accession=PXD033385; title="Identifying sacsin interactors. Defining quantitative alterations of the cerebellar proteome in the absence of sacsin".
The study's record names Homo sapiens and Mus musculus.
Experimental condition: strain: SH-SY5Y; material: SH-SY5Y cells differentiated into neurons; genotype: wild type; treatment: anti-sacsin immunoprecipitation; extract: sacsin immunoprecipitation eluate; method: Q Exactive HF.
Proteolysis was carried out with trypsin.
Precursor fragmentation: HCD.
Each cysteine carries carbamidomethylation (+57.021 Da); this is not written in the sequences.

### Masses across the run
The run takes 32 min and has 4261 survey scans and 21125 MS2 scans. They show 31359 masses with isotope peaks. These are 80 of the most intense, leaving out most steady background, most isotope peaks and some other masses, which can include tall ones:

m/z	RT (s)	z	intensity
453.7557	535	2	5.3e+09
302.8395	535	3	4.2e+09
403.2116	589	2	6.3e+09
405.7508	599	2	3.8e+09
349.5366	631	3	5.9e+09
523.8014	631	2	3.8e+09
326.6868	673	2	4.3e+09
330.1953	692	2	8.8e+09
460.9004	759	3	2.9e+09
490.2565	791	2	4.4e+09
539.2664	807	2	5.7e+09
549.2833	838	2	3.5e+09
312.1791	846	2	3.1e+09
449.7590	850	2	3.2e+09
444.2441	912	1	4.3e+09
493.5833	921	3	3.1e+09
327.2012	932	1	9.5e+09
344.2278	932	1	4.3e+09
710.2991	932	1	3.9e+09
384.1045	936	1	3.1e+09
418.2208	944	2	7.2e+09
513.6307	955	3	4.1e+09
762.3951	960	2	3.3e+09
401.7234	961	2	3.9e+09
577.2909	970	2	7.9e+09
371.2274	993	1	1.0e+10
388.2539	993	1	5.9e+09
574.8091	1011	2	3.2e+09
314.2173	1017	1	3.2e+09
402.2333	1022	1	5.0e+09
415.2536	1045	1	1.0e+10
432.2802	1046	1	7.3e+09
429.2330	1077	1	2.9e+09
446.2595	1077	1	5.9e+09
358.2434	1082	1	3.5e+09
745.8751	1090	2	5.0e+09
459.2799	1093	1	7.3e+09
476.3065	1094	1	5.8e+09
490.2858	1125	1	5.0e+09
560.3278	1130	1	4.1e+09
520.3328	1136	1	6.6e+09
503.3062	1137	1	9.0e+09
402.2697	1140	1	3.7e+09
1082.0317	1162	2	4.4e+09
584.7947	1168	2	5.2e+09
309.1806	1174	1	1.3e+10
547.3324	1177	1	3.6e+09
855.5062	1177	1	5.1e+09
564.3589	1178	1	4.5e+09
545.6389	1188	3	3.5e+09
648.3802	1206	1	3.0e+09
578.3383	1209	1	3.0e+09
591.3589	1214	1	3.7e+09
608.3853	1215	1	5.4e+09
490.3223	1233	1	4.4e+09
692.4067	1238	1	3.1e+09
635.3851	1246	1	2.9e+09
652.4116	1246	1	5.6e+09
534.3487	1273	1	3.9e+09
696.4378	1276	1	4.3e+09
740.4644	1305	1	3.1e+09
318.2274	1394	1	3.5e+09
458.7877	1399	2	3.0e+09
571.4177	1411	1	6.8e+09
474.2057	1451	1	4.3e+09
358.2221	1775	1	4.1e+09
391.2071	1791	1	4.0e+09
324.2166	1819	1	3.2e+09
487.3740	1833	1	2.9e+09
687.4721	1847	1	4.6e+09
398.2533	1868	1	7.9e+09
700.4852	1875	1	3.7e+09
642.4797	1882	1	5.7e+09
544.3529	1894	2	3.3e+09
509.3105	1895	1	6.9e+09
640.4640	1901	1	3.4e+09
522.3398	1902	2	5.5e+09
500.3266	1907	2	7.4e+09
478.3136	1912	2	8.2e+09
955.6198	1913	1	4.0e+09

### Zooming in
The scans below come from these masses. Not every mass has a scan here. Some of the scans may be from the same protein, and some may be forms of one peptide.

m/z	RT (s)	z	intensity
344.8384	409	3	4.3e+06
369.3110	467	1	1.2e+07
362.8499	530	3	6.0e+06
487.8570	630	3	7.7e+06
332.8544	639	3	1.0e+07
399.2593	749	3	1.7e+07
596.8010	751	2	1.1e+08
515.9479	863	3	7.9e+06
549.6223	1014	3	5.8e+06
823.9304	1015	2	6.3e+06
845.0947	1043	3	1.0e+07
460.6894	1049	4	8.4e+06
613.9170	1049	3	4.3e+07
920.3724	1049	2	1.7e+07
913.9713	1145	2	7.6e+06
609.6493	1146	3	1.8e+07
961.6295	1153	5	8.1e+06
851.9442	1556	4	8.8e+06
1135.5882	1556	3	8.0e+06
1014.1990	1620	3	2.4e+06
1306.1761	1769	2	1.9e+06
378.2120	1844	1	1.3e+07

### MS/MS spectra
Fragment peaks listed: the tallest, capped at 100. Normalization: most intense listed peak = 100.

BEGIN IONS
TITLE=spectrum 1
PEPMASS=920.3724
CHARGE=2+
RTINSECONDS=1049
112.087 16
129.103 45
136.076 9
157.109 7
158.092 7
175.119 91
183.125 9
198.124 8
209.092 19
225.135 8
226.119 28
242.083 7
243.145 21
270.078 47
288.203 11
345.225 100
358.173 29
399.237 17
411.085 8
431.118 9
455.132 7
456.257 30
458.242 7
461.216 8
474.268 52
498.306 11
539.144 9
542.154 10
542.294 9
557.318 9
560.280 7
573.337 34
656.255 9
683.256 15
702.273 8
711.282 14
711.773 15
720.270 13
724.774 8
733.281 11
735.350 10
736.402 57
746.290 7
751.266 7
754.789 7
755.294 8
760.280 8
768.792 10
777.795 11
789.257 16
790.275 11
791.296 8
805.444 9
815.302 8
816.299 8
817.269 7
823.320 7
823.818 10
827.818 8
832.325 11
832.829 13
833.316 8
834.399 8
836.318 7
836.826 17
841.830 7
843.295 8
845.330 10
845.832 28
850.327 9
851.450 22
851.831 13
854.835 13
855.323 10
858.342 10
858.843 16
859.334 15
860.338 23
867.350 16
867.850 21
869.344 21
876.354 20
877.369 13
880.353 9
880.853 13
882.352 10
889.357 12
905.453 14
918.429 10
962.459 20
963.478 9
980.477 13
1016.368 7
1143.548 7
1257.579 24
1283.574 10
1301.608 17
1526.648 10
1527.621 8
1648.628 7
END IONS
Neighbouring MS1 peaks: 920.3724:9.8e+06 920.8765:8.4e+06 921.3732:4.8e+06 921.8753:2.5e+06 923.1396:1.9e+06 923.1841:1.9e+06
Interpreted peaks: [(175.119, "y1"), (288.203, "y2"), (345.225, "y3"), (474.268, "y4"), (573.337, "y5"), (736.402, "y6"), (980.477, "y8"), (1301.608, "y11"), (243.145, "b2"), (411.085, "b3"), (539.144, "b4"), (833.316, "b14²⁺"), (157.109, "y1-H2O"), (158.092, "y1-NH3"), (456.257, "y4-H2O"), (834.399, "y7-NH3"), (962.459, "y8-H2O"), (854.835, "y14-NH3²⁺"), (225.135, "b2-H2O"), (226.119, "b2-NH3"), (112.087, "immonium R-NH3"), (136.076, "immonium Y")]
Candidate sequences:
#1 NKDQGTYEDYVEGLR + an iron(III) ion in place of three protons (+52.911 Da) (site open) - 85%
#2 anything else - 15%

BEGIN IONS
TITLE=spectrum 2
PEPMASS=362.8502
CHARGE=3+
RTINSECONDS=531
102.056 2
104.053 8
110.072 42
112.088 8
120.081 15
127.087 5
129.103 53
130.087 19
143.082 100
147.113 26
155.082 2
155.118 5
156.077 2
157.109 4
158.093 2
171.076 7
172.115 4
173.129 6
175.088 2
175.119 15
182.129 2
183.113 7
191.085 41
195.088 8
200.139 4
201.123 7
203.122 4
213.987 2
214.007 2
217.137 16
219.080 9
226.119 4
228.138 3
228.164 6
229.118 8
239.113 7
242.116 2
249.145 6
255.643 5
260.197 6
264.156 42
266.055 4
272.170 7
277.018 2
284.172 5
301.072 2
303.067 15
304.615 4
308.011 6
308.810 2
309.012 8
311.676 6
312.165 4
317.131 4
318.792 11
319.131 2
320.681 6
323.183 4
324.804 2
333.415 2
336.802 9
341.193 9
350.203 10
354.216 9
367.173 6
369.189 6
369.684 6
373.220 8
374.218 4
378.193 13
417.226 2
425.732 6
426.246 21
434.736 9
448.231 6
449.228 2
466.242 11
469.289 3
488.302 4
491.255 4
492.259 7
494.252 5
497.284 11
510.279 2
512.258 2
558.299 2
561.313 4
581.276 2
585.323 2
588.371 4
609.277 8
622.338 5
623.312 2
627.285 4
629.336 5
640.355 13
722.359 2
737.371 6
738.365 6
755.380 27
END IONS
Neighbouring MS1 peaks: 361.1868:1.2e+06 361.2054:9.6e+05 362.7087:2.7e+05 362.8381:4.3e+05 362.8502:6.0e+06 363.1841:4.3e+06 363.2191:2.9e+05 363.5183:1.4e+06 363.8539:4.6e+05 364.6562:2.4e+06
Interpreted peaks: [(147.113, "y1"), (284.172, "y2"), (341.193, "y3"), (469.289, "y4"), (640.355, "y6"), (320.681, "y6²⁺"), (755.380, "y7"), (378.193, "y7²⁺"), (434.736, "y8²⁺"), (219.080, "b2"), (129.103, "y1-H2O"), (130.087, "y1-NH3"), (323.183, "y3-H2O"), (312.165, "y6-NH3²⁺"), (737.371, "y7-H2O"), (369.189, "y7-H2O²⁺"), (369.684, "y7-NH3²⁺"), (425.732, "y8-H2O²⁺"), (491.255, "y9-H2O²⁺"), (191.085, "a2"), (104.053, "immonium M"), (110.072, "immonium H")]
Candidate sequences:
#1 SMIDGNKGHK - 99%

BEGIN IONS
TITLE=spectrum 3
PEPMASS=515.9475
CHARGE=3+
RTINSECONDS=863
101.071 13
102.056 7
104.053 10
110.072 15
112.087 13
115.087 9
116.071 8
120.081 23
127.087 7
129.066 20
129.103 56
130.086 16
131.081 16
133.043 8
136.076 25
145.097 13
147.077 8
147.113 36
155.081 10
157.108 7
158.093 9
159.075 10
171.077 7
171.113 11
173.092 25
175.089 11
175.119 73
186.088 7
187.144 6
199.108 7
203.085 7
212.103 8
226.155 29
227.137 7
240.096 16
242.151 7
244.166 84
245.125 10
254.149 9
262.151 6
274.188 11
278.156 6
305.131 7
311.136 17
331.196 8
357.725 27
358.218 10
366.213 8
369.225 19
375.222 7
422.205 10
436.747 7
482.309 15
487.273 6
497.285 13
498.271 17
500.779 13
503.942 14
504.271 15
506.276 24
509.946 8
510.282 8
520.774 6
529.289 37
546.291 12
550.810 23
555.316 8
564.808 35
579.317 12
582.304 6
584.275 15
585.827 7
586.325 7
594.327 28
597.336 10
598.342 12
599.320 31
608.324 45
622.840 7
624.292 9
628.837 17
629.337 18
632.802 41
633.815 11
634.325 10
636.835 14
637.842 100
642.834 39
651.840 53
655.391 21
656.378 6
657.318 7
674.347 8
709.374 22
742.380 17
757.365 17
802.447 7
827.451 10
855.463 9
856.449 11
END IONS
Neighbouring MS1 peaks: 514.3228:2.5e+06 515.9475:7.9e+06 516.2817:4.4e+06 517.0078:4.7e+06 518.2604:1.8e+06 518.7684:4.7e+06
Interpreted peaks: [(147.113, "y1"), (244.166, "y2"), (331.196, "y3"), (546.291, "y6"), (674.347, "y7"), (157.108, "b2²⁺"), (436.747, "b6²⁺"), (500.779, "b7²⁺"), (529.289, "b8²⁺"), (564.808, "b9²⁺"), (608.324, "b10²⁺"), (651.840, "b11²⁺"), (129.103, "y1-H2O"), (130.086, "y1-NH3"), (226.155, "y2-H2O"), (227.137, "y2-NH3"), (657.318, "y7-NH3"), (579.317, "b4-NH3"), (742.380, "b5-NH3"), (855.463, "b6-NH3"), (520.774, "b8-NH3²⁺"), (599.320, "b10-H2O²⁺"), (642.834, "b11-H2O²⁺"), (509.946, "precursor-H2O³⁺"), (101.071, "immonium Q"), (112.087, "immonium R-NH3"), (136.076, "immonium Y"), (510.282, "precursor-H2O³⁺ M+1")]
Candidate sequences:
#1 RRPWYIQGASSPK - 99%

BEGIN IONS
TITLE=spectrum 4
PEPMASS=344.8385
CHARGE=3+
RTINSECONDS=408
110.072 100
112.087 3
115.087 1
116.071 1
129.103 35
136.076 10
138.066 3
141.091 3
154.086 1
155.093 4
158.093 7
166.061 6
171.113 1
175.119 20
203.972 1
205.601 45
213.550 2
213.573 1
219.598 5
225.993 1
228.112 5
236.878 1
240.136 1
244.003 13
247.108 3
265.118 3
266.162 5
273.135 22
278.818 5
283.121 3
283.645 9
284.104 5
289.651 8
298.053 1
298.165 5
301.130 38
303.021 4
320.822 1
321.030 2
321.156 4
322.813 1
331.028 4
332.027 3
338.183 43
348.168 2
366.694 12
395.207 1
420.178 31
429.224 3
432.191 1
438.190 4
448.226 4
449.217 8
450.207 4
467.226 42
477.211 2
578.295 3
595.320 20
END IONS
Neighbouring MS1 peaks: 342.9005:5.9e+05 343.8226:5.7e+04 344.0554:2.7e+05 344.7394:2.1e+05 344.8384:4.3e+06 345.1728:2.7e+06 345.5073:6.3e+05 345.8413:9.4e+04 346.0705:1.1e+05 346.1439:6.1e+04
Interpreted peaks: [(175.119, "y1"), (338.183, "y2"), (467.226, "y3"), (595.320, "y4"), (298.165, "y4²⁺"), (366.694, "y5²⁺"), (448.226, "y6²⁺"), (301.130, "b2"), (438.190, "b3"), (219.598, "b3²⁺"), (283.645, "b4²⁺"), (348.168, "b5²⁺"), (158.093, "y1-NH3"), (321.156, "y2-NH3"), (449.217, "y3-H2O"), (578.295, "y4-NH3"), (289.651, "y4-NH3²⁺"), (283.121, "b2-H2O"), (420.178, "b3-H2O"), (273.135, "a2"), (266.162, "int HK"), (395.207, "int HKE"), (429.224, "int YHK"), (110.072, "immonium H"), (112.087, "immonium R-NH3"), (136.076, "immonium Y")]
Candidate sequences:
#1 HYHKEYR - 99%

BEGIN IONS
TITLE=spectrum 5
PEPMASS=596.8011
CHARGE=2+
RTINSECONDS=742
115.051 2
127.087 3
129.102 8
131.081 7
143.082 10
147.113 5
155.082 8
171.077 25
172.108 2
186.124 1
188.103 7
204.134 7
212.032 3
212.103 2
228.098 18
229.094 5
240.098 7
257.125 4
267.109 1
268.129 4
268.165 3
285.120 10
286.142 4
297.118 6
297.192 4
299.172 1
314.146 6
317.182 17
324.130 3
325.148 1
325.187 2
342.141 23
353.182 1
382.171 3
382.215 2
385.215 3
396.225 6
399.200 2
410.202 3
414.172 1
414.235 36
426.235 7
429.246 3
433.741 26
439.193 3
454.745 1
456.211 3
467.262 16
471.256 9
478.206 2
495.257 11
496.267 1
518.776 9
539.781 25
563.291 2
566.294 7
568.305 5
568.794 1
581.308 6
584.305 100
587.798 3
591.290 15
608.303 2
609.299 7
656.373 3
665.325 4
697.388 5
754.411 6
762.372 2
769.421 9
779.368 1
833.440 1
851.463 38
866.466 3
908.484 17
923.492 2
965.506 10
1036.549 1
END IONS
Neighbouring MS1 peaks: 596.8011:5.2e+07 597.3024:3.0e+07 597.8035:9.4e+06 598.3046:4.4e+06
Interpreted peaks: [(147.113, "y1"), (204.134, "y2"), (908.484, "y8"), (454.745, "y8²⁺"), (965.506, "y9"), (539.781, "y10²⁺"), (228.098, "b2"), (285.120, "b3"), (129.102, "y1-H2O"), (186.124, "y2-H2O"), (267.109, "b3-H2O"), (257.125, "a3"), (587.798, "precursor-H2O²⁺")]
Candidate sequences:
#1 NP(+15.99)GNLYDKAGK - 90%

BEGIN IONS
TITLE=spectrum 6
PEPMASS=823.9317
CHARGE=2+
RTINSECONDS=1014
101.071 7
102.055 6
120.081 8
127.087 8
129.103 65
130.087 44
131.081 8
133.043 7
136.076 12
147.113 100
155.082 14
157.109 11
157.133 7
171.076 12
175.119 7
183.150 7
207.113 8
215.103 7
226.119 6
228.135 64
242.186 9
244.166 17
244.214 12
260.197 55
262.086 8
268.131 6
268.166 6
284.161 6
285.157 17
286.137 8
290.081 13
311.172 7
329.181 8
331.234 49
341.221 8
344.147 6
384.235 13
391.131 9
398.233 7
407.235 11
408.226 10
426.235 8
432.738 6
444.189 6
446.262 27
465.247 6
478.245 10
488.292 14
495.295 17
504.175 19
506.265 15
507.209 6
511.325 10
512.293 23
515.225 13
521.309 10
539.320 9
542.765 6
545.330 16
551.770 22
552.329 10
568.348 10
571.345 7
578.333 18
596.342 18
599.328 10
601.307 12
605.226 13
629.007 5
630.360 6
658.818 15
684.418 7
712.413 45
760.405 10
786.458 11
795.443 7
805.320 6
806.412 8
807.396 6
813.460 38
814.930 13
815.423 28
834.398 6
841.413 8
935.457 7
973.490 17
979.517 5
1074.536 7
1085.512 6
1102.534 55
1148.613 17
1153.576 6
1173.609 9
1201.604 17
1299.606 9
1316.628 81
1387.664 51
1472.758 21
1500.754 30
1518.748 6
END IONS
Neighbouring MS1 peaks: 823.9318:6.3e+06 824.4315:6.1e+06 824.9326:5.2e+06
Interpreted peaks: [(147.113, "y1"), (260.197, "y2"), (331.234, "y3"), (446.262, "y4"), (545.330, "y5"), (834.398, "y7"), (935.457, "y8"), (384.235, "b3"), (512.293, "b4"), (599.328, "b5"), (712.413, "b6"), (813.460, "b7"), (407.235, "b7²⁺"), (973.490, "b8"), (1102.534, "b9"), (551.770, "b9²⁺"), (1201.604, "b10"), (601.307, "b10²⁺"), (1316.628, "b11"), (658.818, "b11²⁺"), (1387.664, "b12"), (1500.754, "b13"), (129.103, "y1-H2O"), (130.087, "y1-NH3"), (242.186, "y2-H2O"), (1472.758, "y13-H2O"), (795.443, "b7-H2O"), (398.233, "b7-H2O²⁺"), (478.245, "b8-H2O²⁺"), (1085.512, "b9-NH3"), (542.765, "b9-H2O²⁺"), (1299.606, "b11-NH3"), (684.418, "a6"), (1074.536, "a9"), (1173.609, "a10"), (814.930, "precursor-H2O²⁺"), (815.423, "precursor-NH3²⁺"), (215.103, "int VD"), (228.135, "int QV"), (262.086, "int TC"), (290.081, "int CE"), (311.172, "int QSL-H2O"), (329.181, "int QSL"), (344.147, "int EVD"), (391.131, "int TCE"), (504.175, "int CEVD"), (101.071, "immonium Q"), (102.055, "immonium E"), (133.043, "immonium C(cam)")]
Candidate sequences:
#1 RQVQSLTCEVDALK - 99%

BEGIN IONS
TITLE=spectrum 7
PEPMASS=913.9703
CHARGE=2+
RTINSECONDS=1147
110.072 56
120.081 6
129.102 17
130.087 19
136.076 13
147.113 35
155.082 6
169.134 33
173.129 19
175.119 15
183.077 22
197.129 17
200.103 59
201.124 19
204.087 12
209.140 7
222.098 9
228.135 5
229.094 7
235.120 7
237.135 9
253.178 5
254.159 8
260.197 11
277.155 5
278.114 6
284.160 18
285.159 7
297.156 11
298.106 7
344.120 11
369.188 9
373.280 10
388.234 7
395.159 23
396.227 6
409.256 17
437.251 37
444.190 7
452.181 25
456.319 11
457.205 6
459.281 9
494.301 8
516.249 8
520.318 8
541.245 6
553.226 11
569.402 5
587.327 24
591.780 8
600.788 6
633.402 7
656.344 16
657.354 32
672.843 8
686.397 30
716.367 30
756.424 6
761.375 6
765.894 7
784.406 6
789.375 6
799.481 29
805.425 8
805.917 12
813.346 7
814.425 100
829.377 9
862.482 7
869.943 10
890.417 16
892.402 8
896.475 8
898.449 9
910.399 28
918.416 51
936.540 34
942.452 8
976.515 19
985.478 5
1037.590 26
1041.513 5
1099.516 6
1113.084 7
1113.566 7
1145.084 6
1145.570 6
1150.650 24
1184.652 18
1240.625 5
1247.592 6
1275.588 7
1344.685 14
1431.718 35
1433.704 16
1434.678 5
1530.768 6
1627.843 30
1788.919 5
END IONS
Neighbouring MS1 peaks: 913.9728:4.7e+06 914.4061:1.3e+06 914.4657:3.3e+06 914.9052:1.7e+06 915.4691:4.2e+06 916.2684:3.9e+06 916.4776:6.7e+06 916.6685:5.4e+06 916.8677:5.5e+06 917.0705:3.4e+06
Interpreted peaks: [(175.119, "y1"), (388.234, "y3"), (587.327, "y5"), (686.397, "y6"), (799.481, "y7"), (936.540, "y8"), (1037.590, "y9"), (1184.652, "y10"), (1344.685, "y11"), (672.843, "y11²⁺"), (1431.718, "y12"), (716.367, "y12²⁺"), (765.894, "y13²⁺"), (1627.843, "y14"), (814.425, "y14²⁺"), (200.103, "b2"), (297.156, "b3"), (396.227, "b4"), (1240.625, "b11"), (805.425, "y14-H2O²⁺"), (805.917, "y14-NH3²⁺"), (869.943, "y15-NH3²⁺"), (183.077, "b2-NH3"), (169.134, "int PV-CO"), (197.129, "int PV"), (228.135, "int VQ"), (284.160, "int PVS"), (285.159, "int ANV"), (444.190, "int PVSC"), (110.072, "immonium H"), (120.081, "immonium F")]
Candidate sequences:
#1 AQPVSCFTHLVQANVR - 99%

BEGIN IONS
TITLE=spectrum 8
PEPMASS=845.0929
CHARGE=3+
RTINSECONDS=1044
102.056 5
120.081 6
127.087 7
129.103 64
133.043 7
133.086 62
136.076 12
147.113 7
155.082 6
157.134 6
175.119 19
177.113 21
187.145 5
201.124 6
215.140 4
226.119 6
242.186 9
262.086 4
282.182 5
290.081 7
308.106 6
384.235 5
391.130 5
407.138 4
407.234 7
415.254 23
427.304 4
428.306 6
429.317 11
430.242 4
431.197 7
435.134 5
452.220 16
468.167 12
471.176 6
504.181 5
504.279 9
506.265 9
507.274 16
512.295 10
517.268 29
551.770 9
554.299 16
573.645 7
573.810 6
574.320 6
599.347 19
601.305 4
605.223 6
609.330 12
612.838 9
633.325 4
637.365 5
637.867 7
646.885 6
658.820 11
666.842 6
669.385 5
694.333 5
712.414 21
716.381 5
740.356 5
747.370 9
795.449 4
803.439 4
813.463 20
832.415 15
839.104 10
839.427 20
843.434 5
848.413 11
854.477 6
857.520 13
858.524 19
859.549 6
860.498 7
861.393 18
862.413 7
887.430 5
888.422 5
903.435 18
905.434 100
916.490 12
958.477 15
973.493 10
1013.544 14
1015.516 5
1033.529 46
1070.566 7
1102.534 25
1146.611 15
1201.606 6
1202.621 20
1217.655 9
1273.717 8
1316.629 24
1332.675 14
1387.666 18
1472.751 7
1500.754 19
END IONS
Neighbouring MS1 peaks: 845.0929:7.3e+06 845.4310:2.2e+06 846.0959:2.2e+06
Against scan 6, the neutral mass is about 886.41 Da heavier. Recurring here: scan 6's b9, b9²⁺, b10, b10²⁺, b11, b11²⁺, b12 and b13. Moved by the same mass: scan 6's y1 to 1033.529 (y9 here), y2 to 1146.611 (y10 here), y3 to 1217.655 (y11 here), y4 to 1332.675 (y12 here).
Interpreted peaks: [(175.119, "y1"), (504.279, "y4"), (633.325, "y5"), (747.370, "y6"), (848.413, "y7"), (905.434, "y8"), (1033.529, "y9"), (517.268, "y9²⁺"), (1146.611, "y10"), (573.810, "y10²⁺"), (1217.655, "y11"), (609.330, "y11²⁺"), (1332.675, "y12"), (666.842, "y12²⁺"), (716.381, "y13²⁺"), (384.235, "b3"), (512.295, "b4"), (712.414, "b6"), (813.463, "b7"), (407.234, "b7²⁺"), (973.493, "b8"), (1102.534, "b9"), (551.770, "b9²⁺"), (1201.606, "b10"), (601.305, "b10²⁺"), (1316.629, "b11"), (658.820, "b11²⁺"), (1387.666, "b12"), (694.333, "b12²⁺"), (1500.754, "b13"), (843.434, "b15²⁺"), (887.430, "y8-H2O"), (795.449, "b7-H2O"), (1472.751, "a13"), (839.427, "precursor-NH3³⁺"), (187.145, "int LT-CO"), (201.124, "int SL"), (215.140, "int LT"), (242.186, "int LK"), (262.086, "int TC"), (290.081, "int CE"), (391.130, "int TCE"), (102.056, "immonium E"), (133.043, "immonium C(cam)")]
Candidate sequences:
#1 RQVQSLTCEVDALKGTNESLER - 99%

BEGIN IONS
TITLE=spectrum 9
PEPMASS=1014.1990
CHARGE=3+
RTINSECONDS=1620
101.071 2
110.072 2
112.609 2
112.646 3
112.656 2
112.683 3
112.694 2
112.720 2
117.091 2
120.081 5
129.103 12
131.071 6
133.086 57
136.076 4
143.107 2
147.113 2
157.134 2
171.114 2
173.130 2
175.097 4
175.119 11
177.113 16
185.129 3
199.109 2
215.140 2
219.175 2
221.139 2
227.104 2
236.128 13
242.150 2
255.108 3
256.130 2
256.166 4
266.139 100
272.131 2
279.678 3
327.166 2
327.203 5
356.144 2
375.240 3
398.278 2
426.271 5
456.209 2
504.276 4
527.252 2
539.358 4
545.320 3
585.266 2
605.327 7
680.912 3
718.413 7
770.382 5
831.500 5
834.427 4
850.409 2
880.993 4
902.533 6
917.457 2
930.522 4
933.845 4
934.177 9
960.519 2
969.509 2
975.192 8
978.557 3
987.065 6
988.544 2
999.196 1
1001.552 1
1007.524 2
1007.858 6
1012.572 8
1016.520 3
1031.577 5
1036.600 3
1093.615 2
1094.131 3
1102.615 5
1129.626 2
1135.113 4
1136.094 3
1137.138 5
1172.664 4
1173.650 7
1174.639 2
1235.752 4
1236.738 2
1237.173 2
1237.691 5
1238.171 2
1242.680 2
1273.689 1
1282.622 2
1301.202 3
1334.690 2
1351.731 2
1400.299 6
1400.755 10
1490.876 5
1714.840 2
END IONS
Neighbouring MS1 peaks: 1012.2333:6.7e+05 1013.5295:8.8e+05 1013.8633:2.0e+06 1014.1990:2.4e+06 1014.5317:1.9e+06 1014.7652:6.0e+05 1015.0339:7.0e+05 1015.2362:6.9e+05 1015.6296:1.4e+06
Interpreted peaks: [(175.119, "y1"), (279.678, "y4²⁺"), (545.320, "y9²⁺"), (834.427, "y14²⁺"), (1135.113, "y19²⁺"), (1334.690, "y23²⁺"), (975.192, "y25³⁺"), (272.131, "b2"), (770.382, "b7"), (917.457, "b8"), (1016.520, "b9"), (1242.680, "b11"), (930.522, "y7-NH3"), (1001.552, "y8-NH3"), (255.108, "b2-NH3"), (1007.524, "precursor-H2O³⁺"), (1007.858, "precursor-NH3³⁺"), (101.071, "immonium Q"), (120.081, "immonium F")]
Candidate sequences:
#1 DRVGVQDFVLLENFTSEAAFIENLRR at M+2 - 90%

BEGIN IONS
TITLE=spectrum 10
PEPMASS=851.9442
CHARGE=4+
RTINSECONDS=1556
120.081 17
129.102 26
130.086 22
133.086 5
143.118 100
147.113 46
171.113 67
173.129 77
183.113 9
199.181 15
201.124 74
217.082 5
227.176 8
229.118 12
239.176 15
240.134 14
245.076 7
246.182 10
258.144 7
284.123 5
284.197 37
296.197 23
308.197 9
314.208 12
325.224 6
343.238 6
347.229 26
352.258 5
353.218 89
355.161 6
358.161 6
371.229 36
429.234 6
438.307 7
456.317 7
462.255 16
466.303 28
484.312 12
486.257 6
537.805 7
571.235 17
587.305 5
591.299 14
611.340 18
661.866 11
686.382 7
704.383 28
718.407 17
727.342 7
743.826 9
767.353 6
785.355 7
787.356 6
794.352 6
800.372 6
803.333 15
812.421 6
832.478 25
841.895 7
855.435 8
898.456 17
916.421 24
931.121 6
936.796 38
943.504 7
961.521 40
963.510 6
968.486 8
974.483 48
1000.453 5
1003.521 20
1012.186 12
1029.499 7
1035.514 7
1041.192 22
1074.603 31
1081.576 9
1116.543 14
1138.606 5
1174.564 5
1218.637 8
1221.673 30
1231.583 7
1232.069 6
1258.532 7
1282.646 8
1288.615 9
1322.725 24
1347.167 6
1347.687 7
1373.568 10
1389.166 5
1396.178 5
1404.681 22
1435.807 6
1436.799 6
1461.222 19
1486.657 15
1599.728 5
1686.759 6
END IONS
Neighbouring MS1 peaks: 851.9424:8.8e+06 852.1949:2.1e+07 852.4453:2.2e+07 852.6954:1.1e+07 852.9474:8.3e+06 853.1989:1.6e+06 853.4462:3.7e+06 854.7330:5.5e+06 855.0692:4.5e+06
Interpreted peaks: [(147.113, "y1"), (246.182, "y2"), (347.229, "y3"), (462.255, "y4"), (591.299, "y5"), (704.383, "y6"), (832.478, "y7"), (961.521, "y8"), (1074.603, "y9"), (537.805, "y9²⁺"), (1221.673, "y10"), (611.340, "y10²⁺"), (1322.725, "y11"), (661.866, "y11²⁺"), (1435.807, "y12"), (718.407, "y12²⁺"), (1003.521, "y18²⁺"), (1081.576, "y19²⁺"), (812.421, "y21³⁺"), (1282.646, "y22²⁺"), (855.435, "y22³⁺"), (1347.167, "y23²⁺"), (898.456, "y23³⁺"), (1404.681, "y24²⁺"), (936.796, "y24³⁺"), (1461.222, "y25²⁺"), (974.483, "y25³⁺"), (1012.186, "y26³⁺"), (1041.192, "y27³⁺"), (171.113, "b2"), (284.197, "b3"), (371.229, "b4"), (484.312, "b5"), (129.102, "y1-H2O"), (130.086, "y1-NH3"), (943.504, "y8-H2O"), (1396.178, "y24-NH3²⁺"), (353.218, "b4-H2O"), (466.303, "b5-H2O"), (143.118, "a2"), (456.317, "a5"), (173.129, "int IS-CO"), (183.113, "int IS-H2O"), (199.181, "int II-CO"), (201.124, "int IS"), (217.082, "int TD"), (227.176, "int II"), (229.118, "int LD"), (240.134, "int EK-H2O"), (245.076, "int DE"), (258.144, "int EK"), (284.123, "int PGE"), (296.197, "int IIS-H2O"), (314.208, "int IIS"), (355.161, "int PGEA"), (358.161, "int LDE"), (429.234, "int SILD"), (486.257, "int KLED"), (571.235, "int PGEATD"), (120.081, "immonium F"), (1436.799, "y12 M+1")]
Candidate sequences:
#1 GIISILDEECLRPGEATDLTFLEKLEDTVK - 99%

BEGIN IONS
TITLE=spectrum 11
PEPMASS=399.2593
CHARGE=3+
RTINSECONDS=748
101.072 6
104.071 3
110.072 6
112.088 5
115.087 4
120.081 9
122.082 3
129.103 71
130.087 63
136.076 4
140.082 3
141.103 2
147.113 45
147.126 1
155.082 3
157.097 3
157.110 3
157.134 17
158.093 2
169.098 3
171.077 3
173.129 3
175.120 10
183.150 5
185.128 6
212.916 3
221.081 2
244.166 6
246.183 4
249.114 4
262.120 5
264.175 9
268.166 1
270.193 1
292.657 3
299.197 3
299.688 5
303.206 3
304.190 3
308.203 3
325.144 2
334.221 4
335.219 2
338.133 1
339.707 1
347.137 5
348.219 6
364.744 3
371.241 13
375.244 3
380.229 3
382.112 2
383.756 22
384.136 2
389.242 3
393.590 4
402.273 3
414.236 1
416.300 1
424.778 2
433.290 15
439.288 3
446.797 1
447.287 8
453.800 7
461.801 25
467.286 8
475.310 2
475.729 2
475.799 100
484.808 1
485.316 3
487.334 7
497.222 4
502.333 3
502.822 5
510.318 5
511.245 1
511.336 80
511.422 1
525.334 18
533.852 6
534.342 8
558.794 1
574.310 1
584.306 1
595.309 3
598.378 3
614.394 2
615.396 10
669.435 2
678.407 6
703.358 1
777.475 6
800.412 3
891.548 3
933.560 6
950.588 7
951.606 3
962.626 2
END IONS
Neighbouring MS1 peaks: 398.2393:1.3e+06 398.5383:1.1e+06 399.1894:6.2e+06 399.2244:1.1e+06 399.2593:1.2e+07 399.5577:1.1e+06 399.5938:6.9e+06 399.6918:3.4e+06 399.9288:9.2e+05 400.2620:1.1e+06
Interpreted peaks: [(147.113, "y1"), (246.183, "y2"), (303.206, "y3"), (402.273, "y4"), (669.435, "y7"), (335.219, "y7²⁺"), (371.241, "b3"), (264.175, "b4²⁺"), (348.219, "b6²⁺"), (447.287, "b8²⁺"), (950.588, "b9"), (475.799, "b9²⁺"), (525.334, "b10²⁺"), (129.103, "y1-H2O"), (130.087, "y1-NH3"), (511.336, "y10-H2O²⁺"), (510.318, "b4-NH3"), (304.190, "b5-NH3²⁺"), (678.407, "b6-NH3"), (339.707, "b6-NH3²⁺"), (777.475, "b7-NH3"), (389.242, "b7-NH3²⁺"), (933.560, "b9-NH3"), (467.286, "b9-NH3²⁺"), (141.103, "int PA-CO"), (157.097, "int VG"), (169.098, "int PA"), (268.166, "int PAV"), (270.193, "int LR"), (112.088, "immonium R-NH3")]
Candidate sequences:
#1 RTLRPAVVGVK - 99%

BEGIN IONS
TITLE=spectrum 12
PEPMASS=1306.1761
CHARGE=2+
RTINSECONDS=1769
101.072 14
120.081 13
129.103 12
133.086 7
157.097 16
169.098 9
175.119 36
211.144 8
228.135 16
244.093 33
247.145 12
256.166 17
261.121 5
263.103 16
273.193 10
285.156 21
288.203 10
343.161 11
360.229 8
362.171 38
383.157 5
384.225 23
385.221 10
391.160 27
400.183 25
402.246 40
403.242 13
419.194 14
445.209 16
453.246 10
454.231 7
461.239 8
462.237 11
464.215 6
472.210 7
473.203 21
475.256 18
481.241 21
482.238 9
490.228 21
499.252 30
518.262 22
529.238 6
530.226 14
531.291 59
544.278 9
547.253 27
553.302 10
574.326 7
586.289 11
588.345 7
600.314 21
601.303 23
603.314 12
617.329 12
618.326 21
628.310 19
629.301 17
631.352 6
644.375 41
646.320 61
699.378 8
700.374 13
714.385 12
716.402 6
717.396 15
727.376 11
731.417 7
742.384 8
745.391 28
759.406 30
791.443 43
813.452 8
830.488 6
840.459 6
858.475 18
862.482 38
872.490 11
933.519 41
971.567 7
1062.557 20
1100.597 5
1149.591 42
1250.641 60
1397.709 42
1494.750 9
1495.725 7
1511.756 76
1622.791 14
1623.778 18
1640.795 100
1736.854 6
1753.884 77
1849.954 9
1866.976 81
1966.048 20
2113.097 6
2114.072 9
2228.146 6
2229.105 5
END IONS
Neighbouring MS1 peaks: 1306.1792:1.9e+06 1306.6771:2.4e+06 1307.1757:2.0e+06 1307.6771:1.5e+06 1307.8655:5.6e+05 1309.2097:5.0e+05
Interpreted peaks: [(175.119, "y1"), (288.203, "y2"), (402.246, "y3"), (531.291, "y4"), (644.375, "y5"), (791.443, "y6"), (862.482, "y7"), (933.519, "y8"), (1062.557, "y9"), (1149.591, "y10"), (1250.641, "y11"), (1397.709, "y12"), (1511.756, "y13"), (1640.795, "y14"), (1753.884, "y15"), (1866.976, "y16"), (1966.048, "y17"), (2113.097, "y18"), (2228.146, "y19"), (157.097, "b2"), (256.166, "b3"), (384.225, "b4"), (499.252, "b5"), (646.320, "b6"), (745.391, "b7"), (858.475, "b8"), (971.567, "b9"), (1100.597, "b10"), (385.221, "y3-NH3"), (1622.791, "y14-H2O"), (1623.778, "y14-NH3"), (1736.854, "y15-NH3"), (1849.954, "y16-NH3"), (481.241, "b5-H2O"), (628.310, "b6-H2O"), (629.301, "b6-NH3"), (727.376, "b7-H2O"), (840.459, "b8-H2O"), (129.103, "a2"), (618.326, "a6"), (717.396, "a7"), (228.135, "int VQ"), (244.093, "int QD"), (247.145, "int FV"), (263.103, "int DF"), (285.156, "int GVQ"), (343.161, "int VQD"), (360.229, "int FVL"), (362.171, "int DFV"), (391.160, "int QDF"), (400.183, "int GVQD"), (419.194, "int EAAF"), (461.239, "int AFIE"), (475.256, "int DFVL"), (490.228, "int VQDF"), (101.072, "immonium Q"), (120.081, "immonium F")]
Candidate sequences:
#1 VGVQDFVLLENFTSEAAFIENLR - 99%

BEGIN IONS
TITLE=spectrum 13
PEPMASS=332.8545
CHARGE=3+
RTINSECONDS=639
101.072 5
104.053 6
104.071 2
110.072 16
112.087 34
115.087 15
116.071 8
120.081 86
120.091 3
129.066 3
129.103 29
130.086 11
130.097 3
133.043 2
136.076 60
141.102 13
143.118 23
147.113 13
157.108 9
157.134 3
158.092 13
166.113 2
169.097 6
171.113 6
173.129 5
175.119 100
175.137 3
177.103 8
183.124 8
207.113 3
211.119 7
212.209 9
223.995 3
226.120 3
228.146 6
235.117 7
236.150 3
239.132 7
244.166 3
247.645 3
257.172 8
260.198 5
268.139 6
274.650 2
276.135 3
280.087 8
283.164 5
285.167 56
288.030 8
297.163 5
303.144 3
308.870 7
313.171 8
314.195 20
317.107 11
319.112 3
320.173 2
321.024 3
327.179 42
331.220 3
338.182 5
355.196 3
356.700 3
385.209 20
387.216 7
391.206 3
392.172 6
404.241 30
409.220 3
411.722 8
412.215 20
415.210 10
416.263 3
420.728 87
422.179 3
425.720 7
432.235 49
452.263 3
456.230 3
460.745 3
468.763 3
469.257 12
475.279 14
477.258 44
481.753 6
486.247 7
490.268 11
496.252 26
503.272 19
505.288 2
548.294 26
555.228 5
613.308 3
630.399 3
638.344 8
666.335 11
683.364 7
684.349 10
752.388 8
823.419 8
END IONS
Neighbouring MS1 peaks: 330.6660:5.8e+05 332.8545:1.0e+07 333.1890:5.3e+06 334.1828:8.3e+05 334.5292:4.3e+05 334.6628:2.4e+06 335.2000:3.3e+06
Interpreted peaks: [(175.119, "y1"), (331.220, "y2"), (166.113, "y2²⁺"), (247.645, "y3²⁺"), (283.164, "y4²⁺"), (356.700, "y5²⁺"), (385.209, "y6²⁺"), (420.728, "y7²⁺"), (228.146, "b2"), (285.167, "b3"), (432.235, "b4"), (503.272, "b5"), (666.335, "b6"), (411.722, "b7²⁺"), (157.108, "y1-H2O"), (158.092, "y1-NH3"), (314.195, "y2-NH3"), (477.258, "y3-NH3"), (239.132, "y3-NH3²⁺"), (548.294, "y4-NH3"), (274.650, "y4-NH3²⁺"), (752.388, "y6-NH3"), (823.419, "y7-NH3"), (412.215, "y7-NH3²⁺"), (211.119, "b2-NH3"), (268.139, "b3-NH3"), (415.210, "b4-NH3"), (486.247, "b5-NH3"), (257.172, "a3"), (404.241, "a4"), (475.279, "a5"), (638.344, "a6"), (327.179, "precursor-NH3³⁺"), (101.072, "int AG-CO"), (129.066, "int AG"), (276.135, "int AGF"), (320.173, "int YR"), (391.206, "int AYR"), (112.087, "immonium R-NH3"), (120.081, "immonium F"), (136.076, "immonium Y")]
Candidate sequences:
#1 RAGFAYRR - 99%

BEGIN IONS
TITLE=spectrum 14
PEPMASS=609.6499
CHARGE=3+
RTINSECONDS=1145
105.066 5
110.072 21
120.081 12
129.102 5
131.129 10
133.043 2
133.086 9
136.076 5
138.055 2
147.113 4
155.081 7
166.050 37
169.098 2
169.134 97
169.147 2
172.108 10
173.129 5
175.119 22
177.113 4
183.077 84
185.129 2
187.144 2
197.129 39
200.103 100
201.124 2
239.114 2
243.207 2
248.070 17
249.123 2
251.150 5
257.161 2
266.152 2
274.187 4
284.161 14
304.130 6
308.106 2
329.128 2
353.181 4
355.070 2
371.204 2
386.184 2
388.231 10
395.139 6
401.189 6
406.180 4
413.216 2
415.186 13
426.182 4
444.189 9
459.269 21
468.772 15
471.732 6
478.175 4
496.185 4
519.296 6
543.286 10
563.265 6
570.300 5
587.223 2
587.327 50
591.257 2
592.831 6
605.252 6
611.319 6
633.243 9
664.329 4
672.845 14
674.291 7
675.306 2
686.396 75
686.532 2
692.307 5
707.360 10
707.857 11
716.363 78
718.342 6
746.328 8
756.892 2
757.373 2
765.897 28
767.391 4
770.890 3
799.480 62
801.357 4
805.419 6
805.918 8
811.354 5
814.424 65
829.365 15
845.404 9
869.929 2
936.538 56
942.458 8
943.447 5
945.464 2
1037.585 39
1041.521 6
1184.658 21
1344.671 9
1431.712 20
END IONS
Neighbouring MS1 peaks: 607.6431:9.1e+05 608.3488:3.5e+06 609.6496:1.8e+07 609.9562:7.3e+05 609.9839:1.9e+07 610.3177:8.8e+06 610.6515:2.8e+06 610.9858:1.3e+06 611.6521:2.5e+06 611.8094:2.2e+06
The same neutral mass as scan 7, at another charge and at about the same time. Recurring here: that scan's y8, y9, y10, y11²⁺, y12, y12²⁺, y13²⁺ and y14²⁺.
Interpreted peaks: [(175.119, "y1"), (274.187, "y2"), (388.231, "y3"), (459.269, "y4"), (587.327, "y5"), (686.396, "y6"), (799.480, "y7"), (936.538, "y8"), (468.772, "y8²⁺"), (1037.585, "y9"), (519.296, "y9²⁺"), (1184.658, "y10"), (592.831, "y10²⁺"), (672.845, "y11²⁺"), (1431.712, "y12"), (716.363, "y12²⁺"), (765.897, "y13²⁺"), (814.424, "y14²⁺"), (543.286, "y14³⁺"), (200.103, "b2"), (257.161, "y2-NH3"), (371.204, "y3-NH3"), (570.300, "y5-NH3"), (664.329, "y11-NH3²⁺"), (707.360, "y12-H2O²⁺"), (756.892, "y13-H2O²⁺"), (805.419, "y14-H2O²⁺"), (805.918, "y14-NH3²⁺"), (183.077, "b2-NH3"), (172.108, "a2"), (169.134, "int PV-CO"), (197.129, "int PV"), (239.114, "int TH"), (248.070, "int SC"), (249.123, "int FT"), (251.150, "int HL"), (266.152, "int PVS-H2O"), (284.161, "int PVS"), (308.106, "int CF"), (386.184, "int FTH"), (395.139, "int SCF"), (413.216, "int VQAN"), (444.189, "int PVSC"), (496.185, "int SCFT"), (591.257, "int PVSCF"), (692.307, "int PVSCFT"), (110.072, "immonium H"), (120.081, "immonium F"), (133.043, "immonium C(cam)"), (707.857, "y12-H2O²⁺ M+1")]
Candidate sequences:
#1 AQPVSCFTHLVQANVR - 99%

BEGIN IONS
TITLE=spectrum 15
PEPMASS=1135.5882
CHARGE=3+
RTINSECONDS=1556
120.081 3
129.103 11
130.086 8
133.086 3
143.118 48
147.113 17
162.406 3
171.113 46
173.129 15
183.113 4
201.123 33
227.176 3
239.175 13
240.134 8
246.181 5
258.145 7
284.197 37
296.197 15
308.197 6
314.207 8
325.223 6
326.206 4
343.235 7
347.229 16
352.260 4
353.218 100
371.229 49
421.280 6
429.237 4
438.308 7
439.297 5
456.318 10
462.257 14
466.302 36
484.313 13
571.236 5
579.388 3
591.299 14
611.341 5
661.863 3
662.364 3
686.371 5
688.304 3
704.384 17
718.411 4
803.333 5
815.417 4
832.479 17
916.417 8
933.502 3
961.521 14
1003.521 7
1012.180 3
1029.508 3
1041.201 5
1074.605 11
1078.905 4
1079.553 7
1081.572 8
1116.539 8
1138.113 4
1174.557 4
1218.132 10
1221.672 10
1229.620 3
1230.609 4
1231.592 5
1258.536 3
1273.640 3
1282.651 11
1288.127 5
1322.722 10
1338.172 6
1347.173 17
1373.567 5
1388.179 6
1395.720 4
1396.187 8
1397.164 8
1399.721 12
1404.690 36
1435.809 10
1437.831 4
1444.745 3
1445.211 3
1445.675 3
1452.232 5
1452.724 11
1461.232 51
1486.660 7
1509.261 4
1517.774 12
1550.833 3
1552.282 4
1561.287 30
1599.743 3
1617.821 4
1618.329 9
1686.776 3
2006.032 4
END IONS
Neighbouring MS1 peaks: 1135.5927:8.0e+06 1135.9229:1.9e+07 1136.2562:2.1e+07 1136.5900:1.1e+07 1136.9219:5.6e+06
The same neutral mass as scan 10, at another charge and at about the same time. Recurring here: scan 10's y12, y12²⁺, y18²⁺, y19²⁺, y22²⁺, y23²⁺, y24²⁺ and y25²⁺.
Interpreted peaks: [(147.113, "y1"), (246.181, "y2"), (347.229, "y3"), (462.257, "y4"), (591.299, "y5"), (704.384, "y6"), (832.479, "y7"), (961.521, "y8"), (1074.605, "y9"), (1221.672, "y10"), (611.341, "y10²⁺"), (1322.722, "y11"), (661.863, "y11²⁺"), (1435.809, "y12"), (718.411, "y12²⁺"), (1550.833, "y13"), (2006.032, "y18"), (1003.521, "y18²⁺"), (1081.572, "y19²⁺"), (1138.113, "y20²⁺"), (1218.132, "y21²⁺"), (1282.651, "y22²⁺"), (1347.173, "y23²⁺"), (1404.690, "y24²⁺"), (1461.232, "y25²⁺"), (1517.774, "y26²⁺"), (1561.287, "y27²⁺"), (1617.821, "y28²⁺"), (171.113, "b2"), (284.197, "b3"), (371.229, "b4"), (484.313, "b5"), (1399.721, "b12"), (129.103, "y1-H2O"), (130.086, "y1-NH3"), (686.371, "y6-H2O"), (1273.640, "y22-H2O²⁺"), (1338.172, "y23-H2O²⁺"), (1452.232, "y25-H2O²⁺"), (1452.724, "y25-NH3²⁺"), (1509.261, "y26-NH3²⁺"), (1552.282, "y27-H2O²⁺"), (353.218, "b4-H2O"), (466.302, "b5-H2O"), (579.388, "b6-H2O"), (143.118, "a2"), (343.235, "a4"), (456.318, "a5"), (173.129, "int IS-CO"), (183.113, "int IS-H2O"), (201.123, "int IS"), (227.176, "int II"), (240.134, "int EK-H2O"), (258.145, "int EK"), (296.197, "int IIS-H2O"), (314.207, "int IIS"), (429.237, "int SILD"), (571.236, "int PGEATD"), (120.081, "immonium F"), (662.364, "y11²⁺ M+1"), (1618.329, "y28²⁺ M+1")]
Candidate sequences:
#1 GIISILDEECLRPGEATDLTFLEKLEDTVK - 99%

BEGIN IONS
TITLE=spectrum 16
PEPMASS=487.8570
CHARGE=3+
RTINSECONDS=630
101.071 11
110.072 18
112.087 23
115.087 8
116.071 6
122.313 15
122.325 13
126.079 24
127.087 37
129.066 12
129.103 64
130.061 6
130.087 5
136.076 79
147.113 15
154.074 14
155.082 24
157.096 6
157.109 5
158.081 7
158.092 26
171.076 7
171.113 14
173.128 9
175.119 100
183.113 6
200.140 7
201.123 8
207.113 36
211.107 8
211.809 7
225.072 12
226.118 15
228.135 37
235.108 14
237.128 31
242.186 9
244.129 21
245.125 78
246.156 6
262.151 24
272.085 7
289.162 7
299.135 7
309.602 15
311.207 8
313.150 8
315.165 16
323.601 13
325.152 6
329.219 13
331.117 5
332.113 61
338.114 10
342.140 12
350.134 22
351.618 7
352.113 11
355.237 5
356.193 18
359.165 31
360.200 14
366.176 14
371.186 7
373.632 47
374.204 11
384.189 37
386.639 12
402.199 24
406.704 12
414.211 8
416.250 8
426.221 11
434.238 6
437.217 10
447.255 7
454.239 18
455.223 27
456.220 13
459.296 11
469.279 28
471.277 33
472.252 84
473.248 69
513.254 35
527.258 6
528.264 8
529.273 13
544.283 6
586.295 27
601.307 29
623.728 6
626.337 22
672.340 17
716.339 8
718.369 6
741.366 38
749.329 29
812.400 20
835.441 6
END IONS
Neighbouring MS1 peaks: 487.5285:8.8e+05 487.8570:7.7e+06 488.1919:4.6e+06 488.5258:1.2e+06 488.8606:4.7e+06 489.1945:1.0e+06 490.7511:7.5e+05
Interpreted peaks: no assignments
Candidate sequences: not identified

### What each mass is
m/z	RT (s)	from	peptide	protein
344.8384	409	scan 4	HYHKEYR	RPL7
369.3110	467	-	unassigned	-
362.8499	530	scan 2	SMIDGNKGHK	CACNA2D2
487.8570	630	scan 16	unassigned	-
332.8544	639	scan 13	RAGFAYRR	MYO1C (or a close relative)
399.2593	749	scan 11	RTLRPAVVGVK	CACNA2D2
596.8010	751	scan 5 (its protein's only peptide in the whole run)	NP(+15.99)GNLYDKAGK	Stt3b (rests on one peptide)
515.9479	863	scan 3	RRPWYIQGASSPK	CACNA2D2
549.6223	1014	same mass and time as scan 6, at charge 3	RQVQSLTCEVDALK	VIM
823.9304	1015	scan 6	RQVQSLTCEVDALK	VIM
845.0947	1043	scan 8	RQVQSLTCEVDALKGTNESLER	VIM
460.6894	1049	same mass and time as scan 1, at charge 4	NKDQGTYEDYVEGLR, carrying an iron(III) ion in place of three protons (+52.911 Da) at an undetermined site	MYL6
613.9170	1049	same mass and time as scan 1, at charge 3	NKDQGTYEDYVEGLR, carrying an iron(III) ion in place of three protons (+52.911 Da) at an undetermined site	MYL6
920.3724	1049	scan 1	NKDQGTYEDYVEGLR with an iron(III) ion in place of three protons (+52.911 Da); the site is not settled	MYL6
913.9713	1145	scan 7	AQPVSCFTHLVQANVR	CACNA2D2
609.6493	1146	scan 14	AQPVSCFTHLVQANVR	CACNA2D2
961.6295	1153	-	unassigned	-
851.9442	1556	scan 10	GIISILDEECLRPGEATDLTFLEKLEDTVK	MYO1C
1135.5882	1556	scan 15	GIISILDEECLRPGEATDLTFLEKLEDTVK	MYO1C
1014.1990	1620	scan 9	DRVGVQDFVLLENFTSEAAFIENLRR at M+2	MYO1C
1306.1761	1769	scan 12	VGVQDFVLLENFTSEAAFIENLR	MYO1C
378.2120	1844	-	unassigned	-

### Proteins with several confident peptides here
- Scans 2, 3, 7, 11 and 14: 4 peptides of Voltage-dependent calcium channel subunit alpha-2/delta-2 (CACNA2D2, Q9NY47). These scans cover residues 278-290, 336-351, 595-604 and 835-845 of its 1150 residues.
- Scans 6 and 8: 2 peptides of Vimentin (VIM, P08670). These scans cover residues 321-342 of its 466 residues.
- Scans 9, 10, 12, 13 and 15: 4 peptides of Unconventional myosin-Ic (MYO1C, O00159). These scans cover residues 44-69, 489-518 and 659-666 of its 1063 residues. 1 of the peptides could also come from a close relative.